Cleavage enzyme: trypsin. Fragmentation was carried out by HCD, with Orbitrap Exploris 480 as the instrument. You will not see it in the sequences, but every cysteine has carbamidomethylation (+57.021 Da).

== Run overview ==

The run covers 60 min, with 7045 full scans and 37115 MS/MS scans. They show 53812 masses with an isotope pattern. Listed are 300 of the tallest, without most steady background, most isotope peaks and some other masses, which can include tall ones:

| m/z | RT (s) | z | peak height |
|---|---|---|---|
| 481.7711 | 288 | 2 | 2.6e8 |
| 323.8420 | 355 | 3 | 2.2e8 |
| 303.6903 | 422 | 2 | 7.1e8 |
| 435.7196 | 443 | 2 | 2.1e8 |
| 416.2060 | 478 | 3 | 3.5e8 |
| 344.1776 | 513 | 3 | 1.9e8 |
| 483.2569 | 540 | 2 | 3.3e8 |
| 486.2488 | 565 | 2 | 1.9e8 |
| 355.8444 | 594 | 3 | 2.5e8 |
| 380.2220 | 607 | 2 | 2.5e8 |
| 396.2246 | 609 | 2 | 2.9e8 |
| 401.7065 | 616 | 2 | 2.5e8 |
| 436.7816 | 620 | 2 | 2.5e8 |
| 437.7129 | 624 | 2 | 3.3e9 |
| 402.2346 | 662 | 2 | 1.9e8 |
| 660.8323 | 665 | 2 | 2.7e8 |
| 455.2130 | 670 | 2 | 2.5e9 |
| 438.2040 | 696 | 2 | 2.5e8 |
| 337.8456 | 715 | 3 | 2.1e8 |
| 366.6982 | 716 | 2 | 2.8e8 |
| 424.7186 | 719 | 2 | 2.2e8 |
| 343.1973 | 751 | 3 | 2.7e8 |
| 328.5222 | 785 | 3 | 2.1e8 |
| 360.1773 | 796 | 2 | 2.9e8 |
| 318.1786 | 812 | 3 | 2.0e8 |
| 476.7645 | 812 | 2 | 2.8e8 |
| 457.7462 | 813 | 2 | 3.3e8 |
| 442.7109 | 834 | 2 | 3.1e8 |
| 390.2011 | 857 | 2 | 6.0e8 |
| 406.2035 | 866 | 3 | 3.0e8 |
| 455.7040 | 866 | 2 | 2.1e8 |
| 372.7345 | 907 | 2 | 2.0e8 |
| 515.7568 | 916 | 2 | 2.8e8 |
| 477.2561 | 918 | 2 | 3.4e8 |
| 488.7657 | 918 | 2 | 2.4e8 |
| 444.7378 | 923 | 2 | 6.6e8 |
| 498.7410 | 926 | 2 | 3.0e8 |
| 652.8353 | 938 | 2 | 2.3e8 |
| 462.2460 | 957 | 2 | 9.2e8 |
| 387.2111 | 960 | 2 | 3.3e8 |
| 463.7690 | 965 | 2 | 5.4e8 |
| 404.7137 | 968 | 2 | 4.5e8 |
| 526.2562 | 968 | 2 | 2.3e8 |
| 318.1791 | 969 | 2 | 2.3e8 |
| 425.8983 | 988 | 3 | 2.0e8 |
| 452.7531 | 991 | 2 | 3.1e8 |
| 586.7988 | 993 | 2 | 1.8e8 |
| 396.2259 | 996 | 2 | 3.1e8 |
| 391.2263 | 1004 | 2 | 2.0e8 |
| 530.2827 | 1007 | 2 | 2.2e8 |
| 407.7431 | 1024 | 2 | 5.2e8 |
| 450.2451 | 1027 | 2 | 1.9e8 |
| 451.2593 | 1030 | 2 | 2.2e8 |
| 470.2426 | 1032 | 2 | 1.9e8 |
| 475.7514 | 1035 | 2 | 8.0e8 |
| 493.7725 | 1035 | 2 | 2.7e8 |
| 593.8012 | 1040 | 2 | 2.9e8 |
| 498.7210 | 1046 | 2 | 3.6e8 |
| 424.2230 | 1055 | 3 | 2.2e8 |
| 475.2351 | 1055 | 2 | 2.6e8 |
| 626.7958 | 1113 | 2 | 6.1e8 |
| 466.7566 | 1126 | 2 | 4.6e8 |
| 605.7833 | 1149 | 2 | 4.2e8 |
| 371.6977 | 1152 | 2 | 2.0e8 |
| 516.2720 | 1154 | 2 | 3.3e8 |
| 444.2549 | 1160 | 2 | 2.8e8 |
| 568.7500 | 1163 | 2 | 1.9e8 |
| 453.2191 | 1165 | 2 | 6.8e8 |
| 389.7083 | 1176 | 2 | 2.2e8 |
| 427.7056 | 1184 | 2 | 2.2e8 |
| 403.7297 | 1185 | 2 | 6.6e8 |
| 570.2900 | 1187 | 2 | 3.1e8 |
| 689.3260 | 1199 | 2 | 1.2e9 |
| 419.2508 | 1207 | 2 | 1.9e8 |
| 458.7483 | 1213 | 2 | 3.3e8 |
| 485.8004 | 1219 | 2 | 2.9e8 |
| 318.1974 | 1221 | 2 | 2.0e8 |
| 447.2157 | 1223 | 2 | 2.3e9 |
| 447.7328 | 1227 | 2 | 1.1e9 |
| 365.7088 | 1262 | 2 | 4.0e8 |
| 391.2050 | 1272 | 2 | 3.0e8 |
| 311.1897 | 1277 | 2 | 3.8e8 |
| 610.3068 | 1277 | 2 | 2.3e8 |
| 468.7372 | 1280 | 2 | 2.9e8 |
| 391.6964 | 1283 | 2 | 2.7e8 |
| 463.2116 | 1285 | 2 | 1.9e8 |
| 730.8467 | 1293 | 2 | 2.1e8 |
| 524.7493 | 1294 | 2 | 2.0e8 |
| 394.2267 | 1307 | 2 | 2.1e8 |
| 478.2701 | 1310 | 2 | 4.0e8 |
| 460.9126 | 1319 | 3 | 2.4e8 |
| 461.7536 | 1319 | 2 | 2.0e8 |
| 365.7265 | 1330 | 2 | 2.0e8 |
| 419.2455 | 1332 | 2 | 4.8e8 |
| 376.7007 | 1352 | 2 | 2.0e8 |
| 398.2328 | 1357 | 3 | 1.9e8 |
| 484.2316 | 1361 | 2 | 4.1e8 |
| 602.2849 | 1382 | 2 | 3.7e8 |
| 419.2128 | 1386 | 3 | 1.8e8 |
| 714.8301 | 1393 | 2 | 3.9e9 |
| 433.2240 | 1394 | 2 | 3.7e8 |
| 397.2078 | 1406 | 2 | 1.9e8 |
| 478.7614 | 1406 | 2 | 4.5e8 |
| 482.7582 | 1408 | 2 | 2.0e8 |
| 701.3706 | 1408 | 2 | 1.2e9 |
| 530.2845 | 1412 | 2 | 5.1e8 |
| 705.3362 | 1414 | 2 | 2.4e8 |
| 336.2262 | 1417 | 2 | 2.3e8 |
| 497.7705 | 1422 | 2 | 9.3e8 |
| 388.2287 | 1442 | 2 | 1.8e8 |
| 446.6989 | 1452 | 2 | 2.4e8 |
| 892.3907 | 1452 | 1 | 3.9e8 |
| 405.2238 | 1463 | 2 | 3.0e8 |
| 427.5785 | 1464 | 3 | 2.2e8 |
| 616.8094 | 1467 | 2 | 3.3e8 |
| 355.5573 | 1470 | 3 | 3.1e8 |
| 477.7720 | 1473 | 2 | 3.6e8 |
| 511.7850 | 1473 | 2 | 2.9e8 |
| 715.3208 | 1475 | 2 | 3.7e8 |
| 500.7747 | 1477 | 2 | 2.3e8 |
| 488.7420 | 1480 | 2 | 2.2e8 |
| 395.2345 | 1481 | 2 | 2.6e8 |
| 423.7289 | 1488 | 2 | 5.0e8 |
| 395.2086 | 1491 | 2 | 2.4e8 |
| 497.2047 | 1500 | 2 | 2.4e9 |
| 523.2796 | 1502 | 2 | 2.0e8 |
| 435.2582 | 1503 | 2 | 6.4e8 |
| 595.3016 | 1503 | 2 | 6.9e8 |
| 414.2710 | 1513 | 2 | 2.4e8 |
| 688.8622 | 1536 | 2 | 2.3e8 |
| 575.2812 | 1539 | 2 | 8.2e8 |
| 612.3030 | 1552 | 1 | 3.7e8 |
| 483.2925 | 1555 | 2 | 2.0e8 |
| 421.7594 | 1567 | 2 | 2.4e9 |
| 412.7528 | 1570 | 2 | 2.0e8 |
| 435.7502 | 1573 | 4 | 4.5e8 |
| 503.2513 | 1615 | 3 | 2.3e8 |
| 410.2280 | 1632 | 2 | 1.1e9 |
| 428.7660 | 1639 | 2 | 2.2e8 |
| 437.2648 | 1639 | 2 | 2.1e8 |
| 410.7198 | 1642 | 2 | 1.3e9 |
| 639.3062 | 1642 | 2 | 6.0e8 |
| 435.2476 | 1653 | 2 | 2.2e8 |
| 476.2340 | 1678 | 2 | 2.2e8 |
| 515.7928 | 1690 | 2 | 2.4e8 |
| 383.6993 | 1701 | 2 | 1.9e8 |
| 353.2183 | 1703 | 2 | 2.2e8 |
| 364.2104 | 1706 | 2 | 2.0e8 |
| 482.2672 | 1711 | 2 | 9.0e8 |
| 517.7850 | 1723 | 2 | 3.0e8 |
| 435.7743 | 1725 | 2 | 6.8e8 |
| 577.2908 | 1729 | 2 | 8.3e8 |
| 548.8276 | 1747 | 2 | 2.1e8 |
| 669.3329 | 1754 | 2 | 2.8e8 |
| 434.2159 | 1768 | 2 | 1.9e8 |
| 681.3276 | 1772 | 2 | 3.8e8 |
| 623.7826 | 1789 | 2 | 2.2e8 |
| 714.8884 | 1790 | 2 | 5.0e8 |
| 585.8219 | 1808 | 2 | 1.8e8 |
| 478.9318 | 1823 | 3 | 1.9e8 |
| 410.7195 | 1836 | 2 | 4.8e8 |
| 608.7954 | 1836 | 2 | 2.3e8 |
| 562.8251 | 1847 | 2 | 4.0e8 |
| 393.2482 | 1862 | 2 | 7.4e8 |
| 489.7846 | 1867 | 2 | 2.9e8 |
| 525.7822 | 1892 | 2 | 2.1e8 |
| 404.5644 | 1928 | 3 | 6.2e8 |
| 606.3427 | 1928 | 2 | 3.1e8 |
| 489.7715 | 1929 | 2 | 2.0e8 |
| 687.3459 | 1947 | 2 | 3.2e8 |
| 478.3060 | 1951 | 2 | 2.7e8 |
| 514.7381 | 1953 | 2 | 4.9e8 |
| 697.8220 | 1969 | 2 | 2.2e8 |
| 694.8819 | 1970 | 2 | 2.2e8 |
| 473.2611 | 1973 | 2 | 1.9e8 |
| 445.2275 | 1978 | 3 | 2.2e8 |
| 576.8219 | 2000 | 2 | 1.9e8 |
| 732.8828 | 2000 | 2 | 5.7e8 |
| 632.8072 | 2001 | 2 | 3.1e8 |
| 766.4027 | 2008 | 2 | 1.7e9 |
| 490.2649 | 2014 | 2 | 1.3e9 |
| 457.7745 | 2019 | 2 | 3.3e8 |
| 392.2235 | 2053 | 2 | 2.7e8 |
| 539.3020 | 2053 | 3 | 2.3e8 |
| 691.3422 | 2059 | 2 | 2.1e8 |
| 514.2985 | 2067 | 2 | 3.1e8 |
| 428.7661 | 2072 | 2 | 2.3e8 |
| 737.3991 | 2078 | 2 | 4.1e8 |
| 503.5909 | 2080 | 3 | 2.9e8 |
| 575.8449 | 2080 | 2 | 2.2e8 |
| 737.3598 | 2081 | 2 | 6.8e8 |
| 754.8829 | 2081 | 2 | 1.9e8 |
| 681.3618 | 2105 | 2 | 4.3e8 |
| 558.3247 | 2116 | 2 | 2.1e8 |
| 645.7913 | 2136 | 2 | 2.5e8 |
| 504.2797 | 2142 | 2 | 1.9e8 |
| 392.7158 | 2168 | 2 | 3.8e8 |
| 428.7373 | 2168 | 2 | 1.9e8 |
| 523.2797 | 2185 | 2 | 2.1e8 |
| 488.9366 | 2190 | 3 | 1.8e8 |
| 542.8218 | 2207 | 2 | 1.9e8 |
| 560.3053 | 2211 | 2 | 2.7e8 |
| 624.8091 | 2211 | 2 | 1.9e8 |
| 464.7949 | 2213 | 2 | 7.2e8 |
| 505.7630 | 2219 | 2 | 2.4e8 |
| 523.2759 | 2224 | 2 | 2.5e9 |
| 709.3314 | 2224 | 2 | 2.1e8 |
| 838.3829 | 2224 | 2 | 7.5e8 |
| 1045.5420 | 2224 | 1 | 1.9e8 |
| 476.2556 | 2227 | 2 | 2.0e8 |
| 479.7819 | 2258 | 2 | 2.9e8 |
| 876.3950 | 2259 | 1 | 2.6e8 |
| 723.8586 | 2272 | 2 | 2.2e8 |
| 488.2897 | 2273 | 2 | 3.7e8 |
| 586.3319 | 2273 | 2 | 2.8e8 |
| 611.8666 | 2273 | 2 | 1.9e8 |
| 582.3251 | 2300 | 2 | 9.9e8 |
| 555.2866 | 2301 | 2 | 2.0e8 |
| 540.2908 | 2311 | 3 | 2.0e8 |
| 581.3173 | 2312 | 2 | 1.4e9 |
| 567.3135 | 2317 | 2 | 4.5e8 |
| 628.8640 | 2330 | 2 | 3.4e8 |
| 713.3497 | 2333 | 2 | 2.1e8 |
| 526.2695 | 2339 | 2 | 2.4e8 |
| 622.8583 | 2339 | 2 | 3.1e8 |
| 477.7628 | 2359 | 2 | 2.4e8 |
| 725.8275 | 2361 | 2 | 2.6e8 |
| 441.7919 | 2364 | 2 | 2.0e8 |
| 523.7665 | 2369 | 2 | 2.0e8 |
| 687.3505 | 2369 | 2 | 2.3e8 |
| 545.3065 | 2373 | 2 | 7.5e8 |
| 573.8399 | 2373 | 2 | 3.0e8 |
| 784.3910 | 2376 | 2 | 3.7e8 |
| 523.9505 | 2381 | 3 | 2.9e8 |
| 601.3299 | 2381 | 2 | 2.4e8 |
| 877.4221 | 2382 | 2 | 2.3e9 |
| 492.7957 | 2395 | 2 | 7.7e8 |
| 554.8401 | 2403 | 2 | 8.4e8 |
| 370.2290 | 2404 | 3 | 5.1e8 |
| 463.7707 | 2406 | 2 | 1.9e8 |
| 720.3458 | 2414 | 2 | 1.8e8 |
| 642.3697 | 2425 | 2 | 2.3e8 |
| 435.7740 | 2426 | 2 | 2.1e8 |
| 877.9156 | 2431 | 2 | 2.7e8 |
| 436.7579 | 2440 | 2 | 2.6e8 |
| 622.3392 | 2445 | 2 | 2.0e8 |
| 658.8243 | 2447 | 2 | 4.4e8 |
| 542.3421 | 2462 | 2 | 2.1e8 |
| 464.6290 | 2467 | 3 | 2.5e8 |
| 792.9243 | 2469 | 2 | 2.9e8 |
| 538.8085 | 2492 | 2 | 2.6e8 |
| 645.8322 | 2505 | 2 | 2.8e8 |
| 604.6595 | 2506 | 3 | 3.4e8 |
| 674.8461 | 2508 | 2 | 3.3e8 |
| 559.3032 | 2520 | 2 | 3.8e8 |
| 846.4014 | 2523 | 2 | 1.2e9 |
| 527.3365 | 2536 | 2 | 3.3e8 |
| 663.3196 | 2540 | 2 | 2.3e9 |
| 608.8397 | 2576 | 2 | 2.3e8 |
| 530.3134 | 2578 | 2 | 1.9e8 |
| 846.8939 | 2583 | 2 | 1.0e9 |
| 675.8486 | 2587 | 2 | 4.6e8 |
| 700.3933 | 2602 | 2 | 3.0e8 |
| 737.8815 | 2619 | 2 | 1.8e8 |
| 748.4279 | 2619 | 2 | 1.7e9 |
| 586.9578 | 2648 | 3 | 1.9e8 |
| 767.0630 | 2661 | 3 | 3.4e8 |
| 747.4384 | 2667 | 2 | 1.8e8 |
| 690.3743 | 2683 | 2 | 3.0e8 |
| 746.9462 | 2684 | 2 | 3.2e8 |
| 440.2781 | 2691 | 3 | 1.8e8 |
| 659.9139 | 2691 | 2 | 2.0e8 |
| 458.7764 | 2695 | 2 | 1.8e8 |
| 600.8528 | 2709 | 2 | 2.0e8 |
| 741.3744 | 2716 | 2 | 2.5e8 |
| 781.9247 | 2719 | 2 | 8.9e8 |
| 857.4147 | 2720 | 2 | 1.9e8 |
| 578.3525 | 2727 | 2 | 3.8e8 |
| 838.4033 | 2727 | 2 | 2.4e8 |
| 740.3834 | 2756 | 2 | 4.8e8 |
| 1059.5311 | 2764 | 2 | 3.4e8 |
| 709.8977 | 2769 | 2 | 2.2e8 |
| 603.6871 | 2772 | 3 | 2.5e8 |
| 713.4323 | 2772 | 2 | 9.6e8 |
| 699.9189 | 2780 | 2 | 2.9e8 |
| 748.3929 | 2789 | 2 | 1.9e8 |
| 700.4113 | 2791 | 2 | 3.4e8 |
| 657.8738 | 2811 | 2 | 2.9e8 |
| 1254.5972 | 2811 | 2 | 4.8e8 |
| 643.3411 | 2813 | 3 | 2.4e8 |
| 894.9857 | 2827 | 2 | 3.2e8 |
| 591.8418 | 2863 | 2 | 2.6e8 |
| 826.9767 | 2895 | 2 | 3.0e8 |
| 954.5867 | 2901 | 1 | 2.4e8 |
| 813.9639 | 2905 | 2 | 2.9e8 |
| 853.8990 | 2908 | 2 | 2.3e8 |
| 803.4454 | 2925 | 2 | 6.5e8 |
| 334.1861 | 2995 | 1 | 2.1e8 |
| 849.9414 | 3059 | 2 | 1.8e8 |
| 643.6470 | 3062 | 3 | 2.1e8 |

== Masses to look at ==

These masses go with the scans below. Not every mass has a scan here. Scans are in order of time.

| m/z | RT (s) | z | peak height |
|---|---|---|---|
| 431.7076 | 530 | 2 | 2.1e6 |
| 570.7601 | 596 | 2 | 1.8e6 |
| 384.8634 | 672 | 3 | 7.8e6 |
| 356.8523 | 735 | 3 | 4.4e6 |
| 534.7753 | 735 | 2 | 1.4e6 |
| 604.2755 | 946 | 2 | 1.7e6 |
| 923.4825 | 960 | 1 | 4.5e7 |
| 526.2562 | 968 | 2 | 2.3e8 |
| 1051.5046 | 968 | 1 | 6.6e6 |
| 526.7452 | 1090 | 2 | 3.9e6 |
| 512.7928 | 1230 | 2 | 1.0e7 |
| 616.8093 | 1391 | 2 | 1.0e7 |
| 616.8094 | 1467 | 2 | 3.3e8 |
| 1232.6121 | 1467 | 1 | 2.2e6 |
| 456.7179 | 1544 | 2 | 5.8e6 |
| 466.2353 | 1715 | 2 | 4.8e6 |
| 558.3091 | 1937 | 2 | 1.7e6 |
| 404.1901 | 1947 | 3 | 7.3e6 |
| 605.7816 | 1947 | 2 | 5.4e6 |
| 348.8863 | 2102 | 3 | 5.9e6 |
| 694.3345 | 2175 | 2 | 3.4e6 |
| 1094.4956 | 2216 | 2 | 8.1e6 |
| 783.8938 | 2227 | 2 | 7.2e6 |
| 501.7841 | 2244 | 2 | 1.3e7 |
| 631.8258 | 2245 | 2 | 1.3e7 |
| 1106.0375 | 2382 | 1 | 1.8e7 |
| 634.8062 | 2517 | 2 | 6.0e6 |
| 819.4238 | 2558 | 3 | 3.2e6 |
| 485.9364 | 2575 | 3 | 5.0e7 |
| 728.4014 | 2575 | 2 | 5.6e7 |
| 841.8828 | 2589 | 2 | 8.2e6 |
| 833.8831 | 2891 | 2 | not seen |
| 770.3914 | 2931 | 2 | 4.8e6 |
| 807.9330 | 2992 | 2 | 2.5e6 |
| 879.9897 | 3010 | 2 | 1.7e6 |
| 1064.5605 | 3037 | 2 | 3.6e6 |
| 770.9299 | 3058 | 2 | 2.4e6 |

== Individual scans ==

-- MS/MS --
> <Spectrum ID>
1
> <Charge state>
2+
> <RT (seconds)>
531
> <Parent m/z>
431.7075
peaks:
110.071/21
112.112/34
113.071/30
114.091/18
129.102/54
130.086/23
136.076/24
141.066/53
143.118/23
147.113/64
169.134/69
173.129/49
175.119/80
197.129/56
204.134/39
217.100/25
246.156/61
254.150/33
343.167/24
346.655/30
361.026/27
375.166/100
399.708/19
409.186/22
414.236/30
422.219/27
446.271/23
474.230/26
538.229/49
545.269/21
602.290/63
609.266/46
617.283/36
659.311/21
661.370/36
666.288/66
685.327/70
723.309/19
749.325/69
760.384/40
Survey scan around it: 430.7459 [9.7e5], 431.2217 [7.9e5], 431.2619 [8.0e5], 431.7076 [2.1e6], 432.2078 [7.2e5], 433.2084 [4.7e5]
Candidate: [+26.0157]-LGGAEM[+15.9949]SR
ID confidence: 0.65
Peak labels:
y_1 175.119
a_2 169.134
y_6 666.288
y_6-64 602.290
b_2 197.129
y_4 538.229
y_5 609.266
a_1 112.112
b_3 254.150
y_4-64 474.230
y_3 409.186
y_5-64 545.269
y_7-64 659.311
y_7 723.309
precursor-64^2+ 399.708

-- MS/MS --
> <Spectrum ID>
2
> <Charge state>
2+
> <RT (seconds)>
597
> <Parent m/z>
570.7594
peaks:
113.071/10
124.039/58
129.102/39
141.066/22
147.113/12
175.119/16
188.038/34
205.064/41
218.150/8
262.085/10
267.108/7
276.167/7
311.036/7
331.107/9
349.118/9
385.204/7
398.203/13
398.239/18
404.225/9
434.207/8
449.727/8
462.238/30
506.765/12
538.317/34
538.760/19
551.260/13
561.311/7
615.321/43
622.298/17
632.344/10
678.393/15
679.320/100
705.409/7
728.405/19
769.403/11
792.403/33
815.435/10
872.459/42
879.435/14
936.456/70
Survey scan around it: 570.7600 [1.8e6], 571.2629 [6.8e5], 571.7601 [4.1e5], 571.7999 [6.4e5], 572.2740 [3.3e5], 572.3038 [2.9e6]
Candidate: GM[+15.9949]GSLGAM[+15.9949]QTR
ID confidence: 0.99
Peak labels:
y_6 679.320
y_9 936.456
y_6-64 615.321
y_9-64 872.459
b_2 205.064
y_7 792.403
b_2-64 141.066
y_7-64 728.405
precursor-64^2+ 538.760
y_5 622.298
y_1 175.119
y_8 879.435
b_5-64 398.203
y_4 551.260
b_3 262.085
y_8-64 815.435
y_3 404.225
b_4-18 331.107
b_4 349.118
y_2 276.167
Likely also present: KLEHAVPM[+15.9949]AK, charge 2, m/z 570.32; its peaks: y_1 147.113, y_2 218.150, y_4 462.238, y_5 561.311, y_6 632.344, b_6 678.393, y_7 769.403

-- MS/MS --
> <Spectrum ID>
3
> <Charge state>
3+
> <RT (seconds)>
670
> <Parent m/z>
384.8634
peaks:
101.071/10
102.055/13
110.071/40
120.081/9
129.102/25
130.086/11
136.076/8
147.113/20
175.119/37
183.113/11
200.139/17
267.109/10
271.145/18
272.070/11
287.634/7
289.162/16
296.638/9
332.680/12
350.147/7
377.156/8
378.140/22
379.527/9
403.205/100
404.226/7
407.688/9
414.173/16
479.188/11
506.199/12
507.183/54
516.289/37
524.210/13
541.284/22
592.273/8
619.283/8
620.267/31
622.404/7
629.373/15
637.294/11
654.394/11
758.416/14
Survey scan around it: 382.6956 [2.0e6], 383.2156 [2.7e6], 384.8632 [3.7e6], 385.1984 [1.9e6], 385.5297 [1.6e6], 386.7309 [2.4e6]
Candidate: QEHELINNR
ID confidence: 0.99
Peak labels:
y_3 403.205
b_4-17 507.183
immonium H 110.071
y_4 516.289
y_1 175.119
b_5-17 620.267
b_3-17 378.140
y_2 289.162
y_5 629.373
y_6 758.416
immonium E 102.055
b_4 524.210
b_4-18 506.199
b_5 637.294
a_1 101.071
int(EH) 267.109
b_5-18 619.283
b_3-18 377.156

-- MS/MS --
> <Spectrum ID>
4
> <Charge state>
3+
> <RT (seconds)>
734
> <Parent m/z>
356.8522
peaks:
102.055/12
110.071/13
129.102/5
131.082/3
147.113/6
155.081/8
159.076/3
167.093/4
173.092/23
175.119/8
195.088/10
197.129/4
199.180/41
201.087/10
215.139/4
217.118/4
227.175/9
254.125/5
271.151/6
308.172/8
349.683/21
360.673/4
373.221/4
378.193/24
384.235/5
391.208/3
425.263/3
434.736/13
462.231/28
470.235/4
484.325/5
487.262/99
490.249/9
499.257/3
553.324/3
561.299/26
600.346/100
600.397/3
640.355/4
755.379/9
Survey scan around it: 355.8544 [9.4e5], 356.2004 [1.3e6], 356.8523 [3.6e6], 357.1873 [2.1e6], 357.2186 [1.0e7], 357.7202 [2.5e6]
Candidate: AEIGHVSAER
ID confidence: 0.99
Peak labels:
y_4 462.231
y_5 561.299
y_7^2+ 378.193
a_2 173.092
y_6^2+ 349.683
immonium H 110.071
y_8^2+ 434.736
immonium E 102.055
b_2 201.087
y_7 755.379
int(IGH) 308.172
y_1 175.119
y_9^2+ 499.257

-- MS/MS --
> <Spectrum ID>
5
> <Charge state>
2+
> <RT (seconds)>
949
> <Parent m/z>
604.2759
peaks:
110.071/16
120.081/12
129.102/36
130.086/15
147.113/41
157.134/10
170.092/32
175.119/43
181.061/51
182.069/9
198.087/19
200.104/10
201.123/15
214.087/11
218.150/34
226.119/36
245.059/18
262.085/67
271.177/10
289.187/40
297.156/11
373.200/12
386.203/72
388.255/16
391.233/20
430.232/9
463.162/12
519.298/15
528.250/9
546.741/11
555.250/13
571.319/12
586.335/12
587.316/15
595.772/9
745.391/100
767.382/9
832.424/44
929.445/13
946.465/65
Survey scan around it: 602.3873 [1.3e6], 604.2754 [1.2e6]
Candidate: NM[+15.9949]NSPEMVAAK
ID confidence: 0.99
Peak labels:
y_7 745.391
b_2 262.085
y_9 946.465
y_8 832.424
y_1 147.113
y_3 289.187
y_1-18 129.102
y_2 218.150
b_2-64 198.087
b_2-17 245.059
y_4 388.255
y_5 519.298
y_1-17 130.086
y_2-17 201.123
y_9-17 929.445
b_4 463.162
y_7^2+ 373.200
y_3-18 271.177
int(PEMVA) 528.250

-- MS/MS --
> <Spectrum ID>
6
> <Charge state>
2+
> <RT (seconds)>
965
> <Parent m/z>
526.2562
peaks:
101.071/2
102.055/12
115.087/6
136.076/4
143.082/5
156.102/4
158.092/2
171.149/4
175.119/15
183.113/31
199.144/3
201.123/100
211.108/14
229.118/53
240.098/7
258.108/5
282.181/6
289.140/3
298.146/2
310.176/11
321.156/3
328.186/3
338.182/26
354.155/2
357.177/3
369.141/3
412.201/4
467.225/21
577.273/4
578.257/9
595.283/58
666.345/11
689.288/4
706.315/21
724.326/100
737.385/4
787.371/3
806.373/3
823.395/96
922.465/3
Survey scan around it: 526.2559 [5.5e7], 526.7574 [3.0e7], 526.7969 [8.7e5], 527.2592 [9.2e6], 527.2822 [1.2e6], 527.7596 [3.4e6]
Candidate: EVVEQEYR
ID confidence: 0.99
Peak labels:
y_5 724.326
a_2 201.123
y_6 823.395
y_4 595.283
b_2 229.118
y_2 338.182
y_3 467.225
y_5-18 706.315
y_1 175.119
b_2-18 211.108
a_1 102.055
b_3-18 310.176
y_4-17 578.257
int(EQ-18) 240.098
int(EQ) 258.108
int(VV-28) 171.149
y_4-18 577.273
y_6^2+ 412.201
immonium Y 136.076
b_3 328.186
int(VEQ) 357.177
y_7 922.465
y_4-18^2+ 289.140
y_2-17 321.156
y_6-17 806.373
int(VV) 199.144
y_5-17^2+ 354.155
immonium Q 101.071
y_4^2+ 298.146
y_1-17 158.092

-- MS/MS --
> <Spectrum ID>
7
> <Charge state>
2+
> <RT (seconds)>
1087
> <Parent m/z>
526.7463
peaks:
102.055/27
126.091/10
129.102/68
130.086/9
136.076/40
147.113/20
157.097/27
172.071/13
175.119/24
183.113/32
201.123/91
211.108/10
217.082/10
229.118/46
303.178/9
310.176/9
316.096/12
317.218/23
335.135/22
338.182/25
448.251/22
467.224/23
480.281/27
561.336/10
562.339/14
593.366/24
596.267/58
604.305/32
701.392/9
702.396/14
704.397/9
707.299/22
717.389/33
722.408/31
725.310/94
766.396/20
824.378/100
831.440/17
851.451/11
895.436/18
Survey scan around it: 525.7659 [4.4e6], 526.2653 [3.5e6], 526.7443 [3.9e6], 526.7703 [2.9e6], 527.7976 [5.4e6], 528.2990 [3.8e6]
Compared with scan 6, the neutral mass is about 0.98 Da heavier. Shared peaks include that scan's b_2, y_1, y_2 and y_3. Shifted by that mass: that scan's y_4 to 596.267, y_5 to 725.310, y_6 to 824.378.
Candidate: EVVEQ[+0.9840]EYR
ID confidence: 0.99
Peak labels:
y_6 824.378
y_5 725.310
a_2 201.123
y_4 596.267
b_2 229.118
immonium Y 136.076
a_1 102.055
y_2 338.182
y_1 175.119
y_3 467.224
y_5-18 707.299
b_2-18 211.108
b_3-18 310.176

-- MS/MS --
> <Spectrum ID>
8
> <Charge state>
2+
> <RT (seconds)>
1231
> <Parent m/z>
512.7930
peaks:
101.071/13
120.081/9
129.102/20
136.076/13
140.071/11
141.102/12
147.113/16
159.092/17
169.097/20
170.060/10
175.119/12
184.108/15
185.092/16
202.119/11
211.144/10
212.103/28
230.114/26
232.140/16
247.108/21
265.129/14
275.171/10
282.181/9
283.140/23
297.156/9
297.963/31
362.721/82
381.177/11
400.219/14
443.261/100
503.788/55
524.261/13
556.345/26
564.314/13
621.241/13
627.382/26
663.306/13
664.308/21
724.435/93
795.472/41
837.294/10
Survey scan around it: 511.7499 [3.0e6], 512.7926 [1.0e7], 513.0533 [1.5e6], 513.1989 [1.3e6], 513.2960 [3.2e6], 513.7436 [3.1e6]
Candidate: QTAPALPAGAK
ID confidence: 0.99
Peak labels:
y_5 443.261
y_8 724.435
y_8^2+ 362.721
precursor-18^2+ 503.788
y_9 795.472
b_2-18 212.103
b_2 230.114
y_6 556.345
y_7 627.382
b_3-18 283.140
y_1-18 129.102
int(AP) 169.097
y_1 147.113
a_1 101.071
b_6-18 564.314
int(AP-28) 141.102
b_4-17 381.177
a_2 202.119
y_3 275.171
int(LP) 211.144
int(PAL) 282.181
int(PAGA) 297.156

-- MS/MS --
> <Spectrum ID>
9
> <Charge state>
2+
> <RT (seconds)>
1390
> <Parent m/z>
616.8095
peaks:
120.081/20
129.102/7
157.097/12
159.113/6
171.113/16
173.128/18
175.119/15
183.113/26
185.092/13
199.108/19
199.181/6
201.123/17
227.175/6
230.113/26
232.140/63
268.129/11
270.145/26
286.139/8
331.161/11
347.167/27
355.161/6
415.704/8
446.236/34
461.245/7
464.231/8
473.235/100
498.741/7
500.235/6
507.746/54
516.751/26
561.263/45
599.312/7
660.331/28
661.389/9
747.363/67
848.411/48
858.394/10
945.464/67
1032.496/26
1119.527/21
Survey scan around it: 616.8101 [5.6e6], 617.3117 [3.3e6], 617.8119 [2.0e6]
Candidate: LSSPTSVDVDGR
ID confidence: 0.99
Peak labels:
y_9^2+ 473.235
y_9 945.464
y_7 747.363
y_2 232.140
y_10-18^2+ 507.746
y_8 848.411
y_5 561.263
y_4 446.236
y_6 660.331
y_3 347.167
b_3-18 270.145
y_10^2+ 516.751
y_10 1032.496
b_2-18 183.113
y_11 1119.527
int(PT) 199.108
a_2 173.128
b_2 201.123
int(PT-28) 171.113
y_1 175.119
int(SP) 185.092
int(SP-28) 157.097
int(SPT-18) 268.129
y_8-18^2+ 415.704
y_9-18^2+ 464.231
int(SPT) 286.139
int(PTSVD) 500.235

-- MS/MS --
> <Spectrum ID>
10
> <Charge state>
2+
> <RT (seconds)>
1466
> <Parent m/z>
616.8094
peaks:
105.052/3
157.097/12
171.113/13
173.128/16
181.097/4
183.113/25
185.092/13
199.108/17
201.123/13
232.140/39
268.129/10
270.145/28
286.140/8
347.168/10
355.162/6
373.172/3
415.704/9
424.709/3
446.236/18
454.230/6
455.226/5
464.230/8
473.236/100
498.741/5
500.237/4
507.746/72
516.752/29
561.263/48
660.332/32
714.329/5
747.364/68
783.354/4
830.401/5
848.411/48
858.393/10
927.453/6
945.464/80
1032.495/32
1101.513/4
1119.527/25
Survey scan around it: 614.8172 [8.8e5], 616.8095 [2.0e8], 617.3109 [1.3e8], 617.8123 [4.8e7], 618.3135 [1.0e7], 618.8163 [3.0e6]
Same precursor as scan 9. Recurring here: that scan's y_6, y_7, y_8, y_9, y_9^2+, y_10, y_10^2+ and y_11.
Candidate: LSSPTSVDVDGR
ID confidence: 0.99
Peak labels:
y_9^2+ 473.236
y_9 945.464
y_10-18^2+ 507.746
y_7 747.364
y_5 561.263
y_8 848.411
y_2 232.140
y_6 660.332
y_10 1032.495
y_10^2+ 516.752
b_3-18 270.145
b_2-18 183.113
y_11 1119.527
y_4 446.236
int(PT) 199.108
a_2 173.128
b_2 201.123
int(SP) 185.092
int(PT-28) 171.113
int(SP-28) 157.097
y_3 347.168
int(SPT-18) 268.129
y_8-18^2+ 415.704
y_9-18^2+ 464.230
int(SPT) 286.140
y_9-18 927.453
y_8-18 830.401
y_11-18 1101.513
int(PT-18) 181.097
int(PTSVD) 500.237
int(SSPT) 373.172
y_8^2+ 424.709

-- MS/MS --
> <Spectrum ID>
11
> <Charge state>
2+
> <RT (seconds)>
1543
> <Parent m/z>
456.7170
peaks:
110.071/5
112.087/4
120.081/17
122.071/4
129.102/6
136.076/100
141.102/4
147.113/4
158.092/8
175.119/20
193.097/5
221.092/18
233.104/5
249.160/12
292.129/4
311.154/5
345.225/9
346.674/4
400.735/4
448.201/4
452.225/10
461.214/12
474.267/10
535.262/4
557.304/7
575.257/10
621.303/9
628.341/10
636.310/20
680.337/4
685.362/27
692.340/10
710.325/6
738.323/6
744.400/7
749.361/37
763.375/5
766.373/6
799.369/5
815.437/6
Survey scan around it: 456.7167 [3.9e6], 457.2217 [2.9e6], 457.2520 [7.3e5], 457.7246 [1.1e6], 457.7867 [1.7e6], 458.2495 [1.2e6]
Candidate: YGAM[+15.9949]EGLR
ID confidence: 0.99
Peak labels:
immonium Y 136.076
y_7 749.361
y_7-64 685.362
y_1 175.119
b_2 221.092
y_6-64 628.341
y_6 692.340
y_4 474.267
y_3 345.225
y_5 621.303
y_1-17 158.092
y_5-64 557.304
a_2 193.097
y_5^2+ 311.154
b_3 292.129
precursor-17^2+ 448.201
immonium R-17 112.087
y_6^2+ 346.674

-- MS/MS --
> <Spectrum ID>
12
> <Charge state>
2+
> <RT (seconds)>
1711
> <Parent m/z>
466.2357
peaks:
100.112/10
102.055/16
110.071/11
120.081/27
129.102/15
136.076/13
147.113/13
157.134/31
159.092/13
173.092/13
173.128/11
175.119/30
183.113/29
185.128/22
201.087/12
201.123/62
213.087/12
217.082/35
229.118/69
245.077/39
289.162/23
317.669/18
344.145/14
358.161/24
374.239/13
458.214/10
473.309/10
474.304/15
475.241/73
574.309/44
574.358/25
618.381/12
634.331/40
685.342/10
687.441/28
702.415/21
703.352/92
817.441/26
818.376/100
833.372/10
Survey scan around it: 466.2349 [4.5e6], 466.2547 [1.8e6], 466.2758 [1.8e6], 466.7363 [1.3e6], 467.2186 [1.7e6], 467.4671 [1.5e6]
Candidate: LDEVWNR
ID confidence: 0.98
Peak labels:
y_6 818.376
y_5 703.352
y_3 475.241
b_2 229.118
a_2 201.123
y_4 574.309
int(DE) 245.077
int(DE-28) 217.082
y_1 175.119
b_3 358.161
y_2 289.162
immonium E 102.055
int(DEV) 344.145
immonium W 159.092
y_5-18 685.342
y_3-17 458.214

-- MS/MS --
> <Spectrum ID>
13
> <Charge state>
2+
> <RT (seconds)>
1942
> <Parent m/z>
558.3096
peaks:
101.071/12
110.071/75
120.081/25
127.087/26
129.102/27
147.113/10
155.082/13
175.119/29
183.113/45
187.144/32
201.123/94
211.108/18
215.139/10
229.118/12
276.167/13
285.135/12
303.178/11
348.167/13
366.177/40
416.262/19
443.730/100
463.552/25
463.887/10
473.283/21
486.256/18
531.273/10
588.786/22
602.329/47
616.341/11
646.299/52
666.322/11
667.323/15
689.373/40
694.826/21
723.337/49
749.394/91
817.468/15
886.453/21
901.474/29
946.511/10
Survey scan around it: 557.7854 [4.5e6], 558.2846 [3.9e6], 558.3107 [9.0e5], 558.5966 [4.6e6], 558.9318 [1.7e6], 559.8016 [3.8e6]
Candidate: TLDAVELAQR
ID confidence: 0.50
Peak labels:
a_2 187.144
y_1 175.119
y_8 901.474
immonium Q 101.071
y_2 303.178
y_5 616.341
b_2 215.139

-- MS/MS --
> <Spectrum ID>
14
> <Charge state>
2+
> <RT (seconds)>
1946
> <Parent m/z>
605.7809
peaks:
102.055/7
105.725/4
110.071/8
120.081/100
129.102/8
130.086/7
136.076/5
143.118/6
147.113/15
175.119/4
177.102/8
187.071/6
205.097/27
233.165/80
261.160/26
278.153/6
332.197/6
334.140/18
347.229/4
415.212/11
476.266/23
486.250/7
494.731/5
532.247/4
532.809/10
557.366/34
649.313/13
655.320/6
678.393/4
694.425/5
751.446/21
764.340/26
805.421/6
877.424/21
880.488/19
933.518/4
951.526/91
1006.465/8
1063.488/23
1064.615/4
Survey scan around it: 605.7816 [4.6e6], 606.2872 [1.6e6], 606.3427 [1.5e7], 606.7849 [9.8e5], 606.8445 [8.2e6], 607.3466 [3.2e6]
Candidate: FGELDYAHMK
ID confidence: 0.99
Peak labels:
immonium F 120.081
b_2 205.097
y_6 764.340
y_9 1063.488
y_7 877.424
b_3 334.140
y_1 147.113
y_5 649.313
y_3 415.212
y_1-18 129.102
immonium H 110.071
y_8 1006.465
a_2 177.102
immonium E 102.055
y_4 486.250
y_1-17 130.086
int(GE) 187.071
y_2 278.153
y_8-18^2+ 494.731
immonium Y 136.076
y_9^2+ 532.247

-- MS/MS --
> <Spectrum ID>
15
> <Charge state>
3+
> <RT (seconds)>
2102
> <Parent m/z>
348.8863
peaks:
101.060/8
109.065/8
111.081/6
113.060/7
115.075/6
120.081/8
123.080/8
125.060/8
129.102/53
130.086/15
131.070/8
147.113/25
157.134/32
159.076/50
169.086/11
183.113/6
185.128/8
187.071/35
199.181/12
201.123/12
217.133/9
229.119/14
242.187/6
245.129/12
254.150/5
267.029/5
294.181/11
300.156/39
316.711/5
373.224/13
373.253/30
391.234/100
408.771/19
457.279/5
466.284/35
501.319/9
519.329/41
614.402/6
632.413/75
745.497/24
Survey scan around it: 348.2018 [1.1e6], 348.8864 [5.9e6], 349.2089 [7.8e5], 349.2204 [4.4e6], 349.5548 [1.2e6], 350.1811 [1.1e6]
Candidate: IDAIIKPFK
ID confidence: 0.99
Peak labels:
y_3 391.234
y_5 632.413
y_1-18 129.102
int(DA-28) 159.076
y_4 519.329
b_3 300.156
int(DA) 187.071
y_8^2+ 466.284
int(AI-28) 157.134
y_6^2+ 373.253
y_1 147.113
y_6 745.497
y_7^2+ 408.771
y_1-17 130.086
b_2 229.119
y_3-18 373.224
a_2 201.123
int(PF) 245.129
y_2 294.181
int(PF-28) 217.133
y_4-18 501.319
immonium F 120.081
int(AI) 185.128
int(IK) 242.187
y_8-18^2+ 457.279
y_5^2+ 316.711

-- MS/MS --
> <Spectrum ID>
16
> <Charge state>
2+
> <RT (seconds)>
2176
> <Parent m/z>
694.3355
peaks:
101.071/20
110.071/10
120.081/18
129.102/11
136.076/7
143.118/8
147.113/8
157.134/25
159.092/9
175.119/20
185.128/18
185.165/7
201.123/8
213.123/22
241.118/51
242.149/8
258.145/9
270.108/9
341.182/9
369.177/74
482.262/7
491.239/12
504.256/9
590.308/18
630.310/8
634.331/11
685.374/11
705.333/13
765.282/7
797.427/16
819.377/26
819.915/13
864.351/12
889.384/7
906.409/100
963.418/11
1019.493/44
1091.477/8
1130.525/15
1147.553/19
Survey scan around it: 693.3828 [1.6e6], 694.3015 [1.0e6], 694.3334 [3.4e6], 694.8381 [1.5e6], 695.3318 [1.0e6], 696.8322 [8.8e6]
Candidate: [+26.0157]-VDQLSNDVNAMR
ID confidence: 0.85
Peak labels:
y_8 906.409
b_3 369.177
b_2 241.118
y_9 1019.493
y_7 819.377
a_2 213.123
y_1 175.119
immonium Q 101.071
y_10 1147.553
y_5 590.308
y_10-17 1130.525
y_6 705.333
y_4 491.239
a_3 341.182
int(LS) 201.123
int(QL) 242.149
y_8-17 889.384
b_4 482.262

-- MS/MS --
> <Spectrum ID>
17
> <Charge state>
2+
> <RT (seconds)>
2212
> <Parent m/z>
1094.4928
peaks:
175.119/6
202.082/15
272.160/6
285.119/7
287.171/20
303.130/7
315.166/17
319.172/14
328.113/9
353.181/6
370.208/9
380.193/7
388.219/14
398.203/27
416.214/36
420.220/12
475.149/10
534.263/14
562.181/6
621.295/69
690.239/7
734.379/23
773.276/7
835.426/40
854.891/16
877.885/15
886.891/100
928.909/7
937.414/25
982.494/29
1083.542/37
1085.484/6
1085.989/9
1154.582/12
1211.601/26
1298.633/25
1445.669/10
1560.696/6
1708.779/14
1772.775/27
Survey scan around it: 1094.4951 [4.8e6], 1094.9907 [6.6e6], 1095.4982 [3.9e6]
Candidate: SGGLTPDDM[+15.9949]SGATFTISNTGSR
ID confidence: 0.99
Peak labels:
y_17^2+ 886.891
y_6 621.295
y_8 835.426
y_10 1083.542
b_5 416.214
y_9 982.494
y_17 1772.775
b_5-18 398.203
y_12 1211.601
y_13 1298.633
y_18^2+ 937.414
y_7 734.379
a_4 287.171
b_4 315.166
y_17-64^2+ 854.891
b_3 202.082
y_17-18^2+ 877.885
y_17-64 1708.779
a_5 388.219
y_3 319.172
y_5 534.263
y_11 1154.582
y_4 420.220
y_14 1445.669
int(PDDM[+15.9949]) 475.149
int(PDD) 328.113
precursor-17^2+ 1085.989
int(SNT-18) 285.119
int(SNT) 303.130
y_18-17^2+ 928.909
y_1 175.119
y_15 1560.696
int(GLT) 272.160
int(PDDM[+15.9949]S) 562.181
precursor-18^2+ 1085.484

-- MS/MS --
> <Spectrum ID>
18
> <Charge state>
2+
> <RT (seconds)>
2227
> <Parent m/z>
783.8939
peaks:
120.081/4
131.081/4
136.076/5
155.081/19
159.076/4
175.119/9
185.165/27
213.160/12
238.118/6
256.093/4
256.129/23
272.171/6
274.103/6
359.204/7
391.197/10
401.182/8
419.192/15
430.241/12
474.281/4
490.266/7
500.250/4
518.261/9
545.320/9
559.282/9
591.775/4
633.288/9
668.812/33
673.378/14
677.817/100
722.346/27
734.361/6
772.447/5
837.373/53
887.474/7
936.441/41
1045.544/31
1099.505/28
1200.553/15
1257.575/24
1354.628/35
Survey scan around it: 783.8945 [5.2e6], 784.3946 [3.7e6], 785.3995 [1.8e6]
Candidate: VLPGTYVDYEASPR
ID confidence: 0.99
Peak labels:
y_12^2+ 677.817
y_7 837.373
y_8 936.441
y_12 1354.628
y_12-18^2+ 668.812
y_9 1099.505
a_2 185.165
y_6 722.346
y_11 1257.575
int(PGT) 256.129
int(PG) 155.081
y_10 1200.553
y_7^2+ 419.192
b_2 213.160
y_4 430.241
y_5 559.282
int(PGTYV) 518.261
int(PGTYVD) 633.288
y_1 175.119
y_3 359.204
y_2 272.171
int(PGT-18) 238.118
y_13^2+ 734.361
immonium Y 136.076
y_10-18^2+ 591.775
int(GT) 159.076
int(GT-28) 131.081

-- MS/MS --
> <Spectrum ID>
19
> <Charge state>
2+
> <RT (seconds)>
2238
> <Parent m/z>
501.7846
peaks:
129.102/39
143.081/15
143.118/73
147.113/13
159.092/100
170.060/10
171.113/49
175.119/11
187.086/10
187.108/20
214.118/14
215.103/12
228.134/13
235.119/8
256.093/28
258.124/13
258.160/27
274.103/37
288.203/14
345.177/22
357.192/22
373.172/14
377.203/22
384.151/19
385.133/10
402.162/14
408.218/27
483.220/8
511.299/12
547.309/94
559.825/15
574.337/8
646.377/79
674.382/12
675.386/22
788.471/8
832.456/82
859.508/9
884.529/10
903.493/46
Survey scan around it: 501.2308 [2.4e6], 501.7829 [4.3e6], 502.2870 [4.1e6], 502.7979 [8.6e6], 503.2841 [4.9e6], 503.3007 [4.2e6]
Candidate: VAWVGLTEK
ID confidence: 0.99
Peak labels:
immonium W 159.092
y_5 547.309
y_7 832.456
y_6 646.377
a_2 143.118
b_2 171.113
y_8 903.493
y_1-18 129.102
y_7-17^2+ 408.218
y_3 377.203
b_3 357.192
int(AW) 258.124
y_1 147.113

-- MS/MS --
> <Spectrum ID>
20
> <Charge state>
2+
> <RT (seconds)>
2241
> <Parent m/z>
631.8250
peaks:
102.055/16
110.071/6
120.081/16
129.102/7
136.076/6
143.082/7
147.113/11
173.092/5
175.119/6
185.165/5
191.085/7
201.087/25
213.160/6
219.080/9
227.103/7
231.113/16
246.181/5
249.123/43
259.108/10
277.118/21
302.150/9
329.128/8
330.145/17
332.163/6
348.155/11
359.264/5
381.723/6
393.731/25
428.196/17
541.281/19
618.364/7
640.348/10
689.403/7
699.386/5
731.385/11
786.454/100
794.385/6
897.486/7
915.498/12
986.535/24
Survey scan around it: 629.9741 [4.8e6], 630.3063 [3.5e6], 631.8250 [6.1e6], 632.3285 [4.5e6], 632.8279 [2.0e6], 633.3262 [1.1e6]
Candidate: EFAEPACVIVK
ID confidence: 0.99
Peak labels:
y_7 786.454
a_2 249.123
int(AE) 201.087
y_7^2+ 393.731
y_9 986.535
b_2 277.118
int(PACVI) 541.281
b_3-18 330.145
int(PACV) 428.196
immonium F 120.081
a_1 102.055
y_8 915.498
b_3 348.155
y_1 147.113
int(PACVIV) 640.348
b_2-18 259.108
int(PAC) 329.128
int(EP) 227.103
y_1-18 129.102
y_6 689.403
y_8-18 897.486
y_5 618.364
int(VI) 213.160
int(VI-28) 185.165
int(AE-28) 173.092
y_3 359.264
y_2 246.181

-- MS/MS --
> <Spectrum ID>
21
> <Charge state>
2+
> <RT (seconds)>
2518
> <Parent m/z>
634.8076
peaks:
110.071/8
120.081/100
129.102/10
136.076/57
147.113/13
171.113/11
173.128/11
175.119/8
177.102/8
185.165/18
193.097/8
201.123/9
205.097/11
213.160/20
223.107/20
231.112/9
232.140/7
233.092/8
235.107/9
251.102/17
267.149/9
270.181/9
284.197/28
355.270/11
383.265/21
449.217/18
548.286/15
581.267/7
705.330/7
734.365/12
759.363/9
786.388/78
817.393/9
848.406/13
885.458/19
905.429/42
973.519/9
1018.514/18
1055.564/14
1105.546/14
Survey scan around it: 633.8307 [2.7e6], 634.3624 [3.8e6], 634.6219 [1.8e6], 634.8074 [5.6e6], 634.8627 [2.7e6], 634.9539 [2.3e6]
Candidate: YSLGNWVCAAK
ID confidence: 0.99
Peak labels:
immonium Y 136.076
y_8 905.429
a_2 223.107
y_9 1018.514
y_4 449.217
b_2 251.102
y_5 548.286
y_10 1105.546
y_7 848.406
y_1 147.113
y_6 734.365
y_1-18 129.102
y_2-17 201.123
b_2-18 233.092

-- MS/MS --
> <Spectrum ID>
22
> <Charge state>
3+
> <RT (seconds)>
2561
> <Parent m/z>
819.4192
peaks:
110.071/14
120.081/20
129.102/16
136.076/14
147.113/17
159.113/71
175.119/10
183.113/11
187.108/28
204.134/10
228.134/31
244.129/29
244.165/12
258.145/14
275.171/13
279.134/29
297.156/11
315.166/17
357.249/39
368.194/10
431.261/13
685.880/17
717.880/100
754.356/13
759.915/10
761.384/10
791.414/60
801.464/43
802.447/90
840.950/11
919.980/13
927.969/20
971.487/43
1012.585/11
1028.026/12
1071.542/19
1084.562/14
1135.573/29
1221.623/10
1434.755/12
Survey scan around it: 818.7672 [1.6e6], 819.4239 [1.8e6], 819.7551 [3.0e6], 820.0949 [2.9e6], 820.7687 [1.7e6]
Candidate: SVGASLSGYIAQTHGDQGLAADPIK
ID confidence: 0.90
Peak labels:
a_2 159.113
y_19^2+ 971.487
y_3 357.249
int(VGA) 228.134
y_23^2+ 1135.573
b_3 244.129
b_2 187.108
y_18^2+ 927.969
y_21^2+ 1071.542
y_1 147.113
b_4 315.166
y_1-18 129.102
y_11 1084.562
immonium Y 136.076
immonium H 110.071
int(LSG) 258.145
y_20^2+ 1028.026
b_4-18 297.156
y_15^2+ 761.384
y_12 1221.623

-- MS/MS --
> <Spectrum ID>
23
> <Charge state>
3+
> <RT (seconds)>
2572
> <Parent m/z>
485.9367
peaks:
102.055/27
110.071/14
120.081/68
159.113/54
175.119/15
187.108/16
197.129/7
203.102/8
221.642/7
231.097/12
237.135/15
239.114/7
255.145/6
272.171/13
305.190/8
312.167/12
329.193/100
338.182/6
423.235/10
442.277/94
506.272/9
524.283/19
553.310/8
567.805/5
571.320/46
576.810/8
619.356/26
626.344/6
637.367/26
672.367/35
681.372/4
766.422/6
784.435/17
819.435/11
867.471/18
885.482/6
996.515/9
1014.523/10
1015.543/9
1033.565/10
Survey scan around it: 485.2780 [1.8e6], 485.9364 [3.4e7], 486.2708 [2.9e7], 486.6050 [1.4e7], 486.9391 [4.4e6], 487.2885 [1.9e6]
Candidate: SVVHTLFTEIGPR
ID confidence: 0.99
Peak labels:
y_3 329.193
y_4 442.277
immonium F 120.081
a_2 159.113
y_5 571.320
y_6 672.367
immonium E 102.055
b_6 637.367
b_6-18 619.356
b_5 524.283
b_8-18 867.471
b_7 784.435
b_2 187.108
y_1 175.119
int(VH) 237.135
immonium H 110.071
y_2 272.171
int(TE) 231.097
y_3-17 312.167
y_7 819.435
b_4 423.235
y_9 1033.565
b_9 1014.523
b_9-18 996.515
b_5-18 506.272
y_5-18 553.310
y_10-18^2+ 576.810
int(TE-28) 203.102
y_4^2+ 221.642
int(HT) 239.114
y_2-17 255.145
b_7-18 766.422
int(VHT) 338.182
y_11-18^2+ 626.344
b_8 885.482

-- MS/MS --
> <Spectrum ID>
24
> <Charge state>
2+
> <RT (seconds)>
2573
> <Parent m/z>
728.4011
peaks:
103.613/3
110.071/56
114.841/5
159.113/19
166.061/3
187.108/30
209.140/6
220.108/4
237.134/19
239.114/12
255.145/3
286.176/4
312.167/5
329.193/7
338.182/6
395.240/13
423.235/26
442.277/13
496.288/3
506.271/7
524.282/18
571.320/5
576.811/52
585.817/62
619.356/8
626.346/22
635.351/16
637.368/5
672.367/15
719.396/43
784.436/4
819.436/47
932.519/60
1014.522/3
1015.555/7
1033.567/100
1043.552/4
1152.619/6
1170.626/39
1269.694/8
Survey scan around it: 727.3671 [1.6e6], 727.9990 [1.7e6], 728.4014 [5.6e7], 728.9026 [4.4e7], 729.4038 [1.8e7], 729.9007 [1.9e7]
Same neutral mass as scan 23, in a different charge state and at about the same time. Recurring here: scan 23's b_7, b_9, y_3, y_4, y_5, y_6, y_7 and y_9.
Candidate: SVVHTLFTEIGPR
ID confidence: 0.99
Peak labels:
y_9 1033.567
y_10^2+ 585.817
y_8 932.519
immonium H 110.071
y_10-18^2+ 576.811
y_7 819.436
precursor-18^2+ 719.396
y_10 1170.626
b_2 187.108
b_4 423.235
y_11-18^2+ 626.346
a_2 159.113
int(VH) 237.134
b_5 524.282
y_11^2+ 635.351
y_6 672.367
y_4 442.277
a_4 395.240
int(HT) 239.114
b_6-18 619.356
y_11 1269.694
y_9-18 1015.555
b_5-18 506.271
y_3 329.193
int(VHT) 338.182
y_10-18 1152.619
int(VH-28) 209.140
b_6 637.368
y_3-17 312.167
y_5 571.320
b_7 784.436
b_3 286.176
y_2-17 255.145
a_5 496.288
b_9 1014.522

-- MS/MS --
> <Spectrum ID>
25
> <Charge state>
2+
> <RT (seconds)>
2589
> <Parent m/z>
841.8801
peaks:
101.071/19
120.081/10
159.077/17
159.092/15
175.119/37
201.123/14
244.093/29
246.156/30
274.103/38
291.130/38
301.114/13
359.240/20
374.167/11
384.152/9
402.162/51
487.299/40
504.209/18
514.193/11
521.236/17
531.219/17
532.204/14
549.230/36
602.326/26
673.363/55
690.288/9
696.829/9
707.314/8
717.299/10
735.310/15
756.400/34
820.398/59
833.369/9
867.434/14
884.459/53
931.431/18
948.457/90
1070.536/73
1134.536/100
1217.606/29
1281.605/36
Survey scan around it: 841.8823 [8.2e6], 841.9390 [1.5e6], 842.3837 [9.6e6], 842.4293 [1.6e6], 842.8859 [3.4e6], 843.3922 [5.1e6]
Candidate: TGDQFWQM[+15.9949]ADQLAR
ID confidence: 0.99
Peak labels:
y_9 1134.536
y_8 948.457
y_9-64 1070.536
y_7 820.398
y_6 673.363
y_8-64 884.459
b_4 402.162
y_4 487.299
b_3 274.103
y_1 175.119
b_5 549.230
y_10 1281.605
y_7-64 756.400
y_2 246.156
y_10-64 1217.606
int(DQ) 244.093
y_5 602.326
y_3 359.240
immonium Q 101.071
y_8-17 931.431
b_5-18 531.219
b_2 159.077
a_5 521.236
immonium W 159.092
b_6 735.310
b_5-17 532.204
int(GDQ) 301.114
a_4 374.167
b_6-18 717.299
immonium F 120.081
b_4-18 384.152
precursor-17^2+ 833.369
y_11-17^2+ 696.829
a_6 707.314

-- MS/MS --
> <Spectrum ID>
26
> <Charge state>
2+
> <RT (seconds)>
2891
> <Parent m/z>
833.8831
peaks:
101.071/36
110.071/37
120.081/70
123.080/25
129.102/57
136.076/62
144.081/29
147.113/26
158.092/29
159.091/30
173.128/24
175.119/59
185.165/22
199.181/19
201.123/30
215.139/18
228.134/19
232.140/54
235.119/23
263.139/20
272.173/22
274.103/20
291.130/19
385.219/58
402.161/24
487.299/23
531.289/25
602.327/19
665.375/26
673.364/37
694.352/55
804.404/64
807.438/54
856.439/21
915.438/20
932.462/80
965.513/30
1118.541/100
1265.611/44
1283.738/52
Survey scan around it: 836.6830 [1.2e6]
Compared with scan 25, the neutral mass is about 15.99 Da lighter. Shared peaks include that scan's b_3, b_4, y_1, y_4, y_5 and y_6. Moved by the same mass: that scan's y_7 to 804.404, y_8 to 932.462, y_9 to 1118.541, y_10 to 1265.611.
Candidate: TGDQFWQMADQLAR
ID confidence: 0.99
Peak labels:
y_9 1118.541
y_8 932.462
immonium F 120.081
y_7 804.404
y_1 175.119
y_10 1265.611
y_6 673.364
immonium Q 101.071
immonium W 159.091
y_1-17 158.092
b_4 402.161
y_4 487.299
b_3 274.103
y_8-17 915.438
y_5 602.327

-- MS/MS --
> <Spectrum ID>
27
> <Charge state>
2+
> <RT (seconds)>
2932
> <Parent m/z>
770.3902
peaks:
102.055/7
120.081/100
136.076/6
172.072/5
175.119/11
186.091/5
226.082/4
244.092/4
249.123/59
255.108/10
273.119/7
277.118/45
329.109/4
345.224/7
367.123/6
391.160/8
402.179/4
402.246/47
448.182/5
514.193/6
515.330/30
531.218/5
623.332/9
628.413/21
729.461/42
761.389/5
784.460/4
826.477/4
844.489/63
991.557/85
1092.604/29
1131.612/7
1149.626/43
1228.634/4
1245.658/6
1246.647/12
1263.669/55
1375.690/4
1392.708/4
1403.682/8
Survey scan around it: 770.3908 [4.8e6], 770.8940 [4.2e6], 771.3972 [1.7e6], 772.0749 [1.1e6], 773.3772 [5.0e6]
Candidate: FENGTFDTLLGGLR
ID confidence: 0.99
Peak labels:
immonium F 120.081
y_9 991.557
y_8 844.489
a_2 249.123
y_12 1263.669
y_4 402.246
b_2 277.118
y_11 1149.626
y_7 729.461
y_5 515.330
y_10 1092.604
y_6 628.413
y_12-17 1246.647
y_1 175.119
int(NGT-18) 255.108
y_12-18^2+ 623.332
b_3 391.160
int(NGT) 273.119
immonium E 102.055
y_3 345.224
y_11-18 1131.612
y_12-18 1245.658
int(NG) 172.072
b_5-18 531.218
precursor-18^2+ 761.389
b_4 448.182
y_13-17 1375.690
y_13 1392.708
int(EN-18) 226.082
y_8-18 826.477
int(EN) 244.092

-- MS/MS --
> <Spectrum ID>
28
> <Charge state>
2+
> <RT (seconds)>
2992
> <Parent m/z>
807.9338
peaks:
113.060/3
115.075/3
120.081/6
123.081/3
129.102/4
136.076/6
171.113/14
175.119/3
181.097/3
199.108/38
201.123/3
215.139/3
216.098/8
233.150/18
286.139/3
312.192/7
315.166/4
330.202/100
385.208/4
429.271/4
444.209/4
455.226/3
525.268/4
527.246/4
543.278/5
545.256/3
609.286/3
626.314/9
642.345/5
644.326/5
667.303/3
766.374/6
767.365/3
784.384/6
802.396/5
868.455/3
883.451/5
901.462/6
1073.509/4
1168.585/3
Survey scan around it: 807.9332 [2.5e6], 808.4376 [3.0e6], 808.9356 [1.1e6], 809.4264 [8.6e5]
Candidate: TNVETVSAVGDLVPTL
ID confidence: 0.99
Peak labels:
y_3 330.202
int(PT) 199.108
y_2 233.150
int(AV) 171.113
b_6-18 626.314
b_2 216.098
y_3-18 312.192
b_8-18 784.384
b_9 901.462
b_6 644.326
b_9-18 883.451
b_8 802.396
b_3 315.166
b_5-18 527.246
b_4 444.209
b_11 1073.509
int(VGDL) 385.208
y_4 429.271
int(GDL) 286.139
b_5 545.256
y_2-18 215.139
b_12-18 1168.585
int(PT-18) 181.097
int(TV) 201.123

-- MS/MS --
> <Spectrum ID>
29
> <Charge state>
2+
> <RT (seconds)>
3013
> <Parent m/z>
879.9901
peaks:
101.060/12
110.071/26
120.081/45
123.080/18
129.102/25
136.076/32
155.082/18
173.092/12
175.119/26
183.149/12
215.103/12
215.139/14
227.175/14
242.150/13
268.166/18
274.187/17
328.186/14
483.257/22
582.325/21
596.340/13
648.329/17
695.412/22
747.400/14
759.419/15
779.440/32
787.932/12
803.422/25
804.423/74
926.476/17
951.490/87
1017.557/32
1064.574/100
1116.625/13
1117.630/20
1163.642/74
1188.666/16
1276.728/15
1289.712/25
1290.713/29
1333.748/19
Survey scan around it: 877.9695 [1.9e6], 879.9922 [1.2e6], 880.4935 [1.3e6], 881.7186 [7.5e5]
Candidate: IAGPSGLVIFGVTGDLSR
ID confidence: 0.99
Peak labels:
y_10 1064.574
y_9 951.490
y_8 804.423
y_11 1163.642
immonium F 120.081
y_1 175.119
b_6 483.257
b_8 695.412
y_11^2+ 582.325
y_13 1333.748
int(GP) 155.082
y_6 648.329
y_15^2+ 759.419
y_12 1276.728
y_7 747.400
b_7 596.340
b_3 242.150
y_16^2+ 787.932

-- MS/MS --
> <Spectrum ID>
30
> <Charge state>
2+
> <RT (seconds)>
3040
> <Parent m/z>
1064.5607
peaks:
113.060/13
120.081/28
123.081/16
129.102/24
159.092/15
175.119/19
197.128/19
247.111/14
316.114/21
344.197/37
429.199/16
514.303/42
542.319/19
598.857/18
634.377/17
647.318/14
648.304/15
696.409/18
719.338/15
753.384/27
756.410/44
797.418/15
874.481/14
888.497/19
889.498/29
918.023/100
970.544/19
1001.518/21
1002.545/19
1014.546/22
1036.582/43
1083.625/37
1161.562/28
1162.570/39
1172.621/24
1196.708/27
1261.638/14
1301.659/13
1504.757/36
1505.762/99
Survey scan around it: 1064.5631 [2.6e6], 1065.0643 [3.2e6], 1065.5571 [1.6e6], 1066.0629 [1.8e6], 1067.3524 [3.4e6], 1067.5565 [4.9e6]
Candidate: VM[+15.9949]QSGKPLLIIAEDVEGEAL
ID confidence: 0.85
Peak labels:
b_14^2+ 756.410
b_10 1083.625
b_11 1196.708
int(AED) 316.114
b_10^2+ 542.319
b_9 970.544
b_11^2+ 598.857
b_12^2+ 634.377
int(IAED) 429.199
b_2 247.111
b_6 647.318

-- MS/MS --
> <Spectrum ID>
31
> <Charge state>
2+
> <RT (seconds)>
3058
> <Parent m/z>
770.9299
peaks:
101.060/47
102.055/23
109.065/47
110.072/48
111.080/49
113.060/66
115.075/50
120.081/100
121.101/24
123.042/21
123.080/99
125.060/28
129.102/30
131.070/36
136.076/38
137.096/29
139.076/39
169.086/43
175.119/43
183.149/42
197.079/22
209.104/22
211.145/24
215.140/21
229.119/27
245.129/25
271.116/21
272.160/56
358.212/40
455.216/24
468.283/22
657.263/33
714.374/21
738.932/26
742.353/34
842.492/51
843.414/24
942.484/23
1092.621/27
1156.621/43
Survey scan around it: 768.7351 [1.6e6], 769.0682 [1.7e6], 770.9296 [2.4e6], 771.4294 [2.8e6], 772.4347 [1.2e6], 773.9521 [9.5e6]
Candidate: SALITLVEHALM[+15.9949]AR
ID confidence: 0.90
Peak labels:
b_3 272.160
immonium H 110.072
y_1 175.119
y_10 1156.621
y_10-64 1092.621
precursor-64^2+ 738.932
y_7 843.414
y_8 942.484
immonium E 102.055
b_5-18 468.283
y_6 714.374

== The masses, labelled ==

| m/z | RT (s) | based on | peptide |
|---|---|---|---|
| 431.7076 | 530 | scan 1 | [+26.0157]-LGGAEM[+15.9949]SR (uncertain) |
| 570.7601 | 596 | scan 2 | GM[+15.9949]GSLGAM[+15.9949]QTR |
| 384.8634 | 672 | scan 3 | QEHELINNR |
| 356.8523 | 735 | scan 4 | AEIGHVSAER |
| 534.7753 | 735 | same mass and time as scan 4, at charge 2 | AEIGHVSAER |
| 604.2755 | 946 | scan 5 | NM[+15.9949]NSPEMVAAK |
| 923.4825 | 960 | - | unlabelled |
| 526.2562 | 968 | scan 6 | EVVEQEYR |
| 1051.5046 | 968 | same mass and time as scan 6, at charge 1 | EVVEQEYR |
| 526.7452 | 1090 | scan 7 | EVVEQ[+0.9840]EYR |
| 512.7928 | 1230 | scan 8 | QTAPALPAGAK |
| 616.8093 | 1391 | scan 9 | LSSPTSVDVDGR |
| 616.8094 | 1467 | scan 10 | LSSPTSVDVDGR |
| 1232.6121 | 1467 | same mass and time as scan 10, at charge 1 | LSSPTSVDVDGR |
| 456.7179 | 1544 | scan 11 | YGAM[+15.9949]EGLR |
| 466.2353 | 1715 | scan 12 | LDEVWNR |
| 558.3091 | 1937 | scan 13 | TLDAVELAQR (only a guess) |
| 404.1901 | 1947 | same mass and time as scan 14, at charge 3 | FGELDYAHMK |
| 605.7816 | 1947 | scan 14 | FGELDYAHMK |
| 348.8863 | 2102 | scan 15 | IDAIIKPFK |
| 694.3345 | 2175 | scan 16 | [+26.0157]-VDQLSNDVNAMR |
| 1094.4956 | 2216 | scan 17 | SGGLTPDDM[+15.9949]SGATFTISNTGSR |
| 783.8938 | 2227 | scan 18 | VLPGTYVDYEASPR |
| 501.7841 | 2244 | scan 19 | VAWVGLTEK |
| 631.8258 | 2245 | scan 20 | EFAEPACVIVK |
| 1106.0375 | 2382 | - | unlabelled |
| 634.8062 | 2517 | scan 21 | YSLGNWVCAAK |
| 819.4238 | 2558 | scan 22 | SVGASLSGYIAQTHGDQGLAADPIK |
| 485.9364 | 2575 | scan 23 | SVVHTLFTEIGPR |
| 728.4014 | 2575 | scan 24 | SVVHTLFTEIGPR |
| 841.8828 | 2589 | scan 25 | TGDQFWQM[+15.9949]ADQLAR |
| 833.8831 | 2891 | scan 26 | TGDQFWQMADQLAR |
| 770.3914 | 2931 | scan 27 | FENGTFDTLLGGLR |
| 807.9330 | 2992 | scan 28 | TNVETVSAVGDLVPTL |
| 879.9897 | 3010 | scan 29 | IAGPSGLVIFGVTGDLSR |
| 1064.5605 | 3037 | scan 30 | VM[+15.9949]QSGKPLLIIAEDVEGEAL |
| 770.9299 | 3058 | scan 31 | SALITLVEHALM[+15.9949]AR |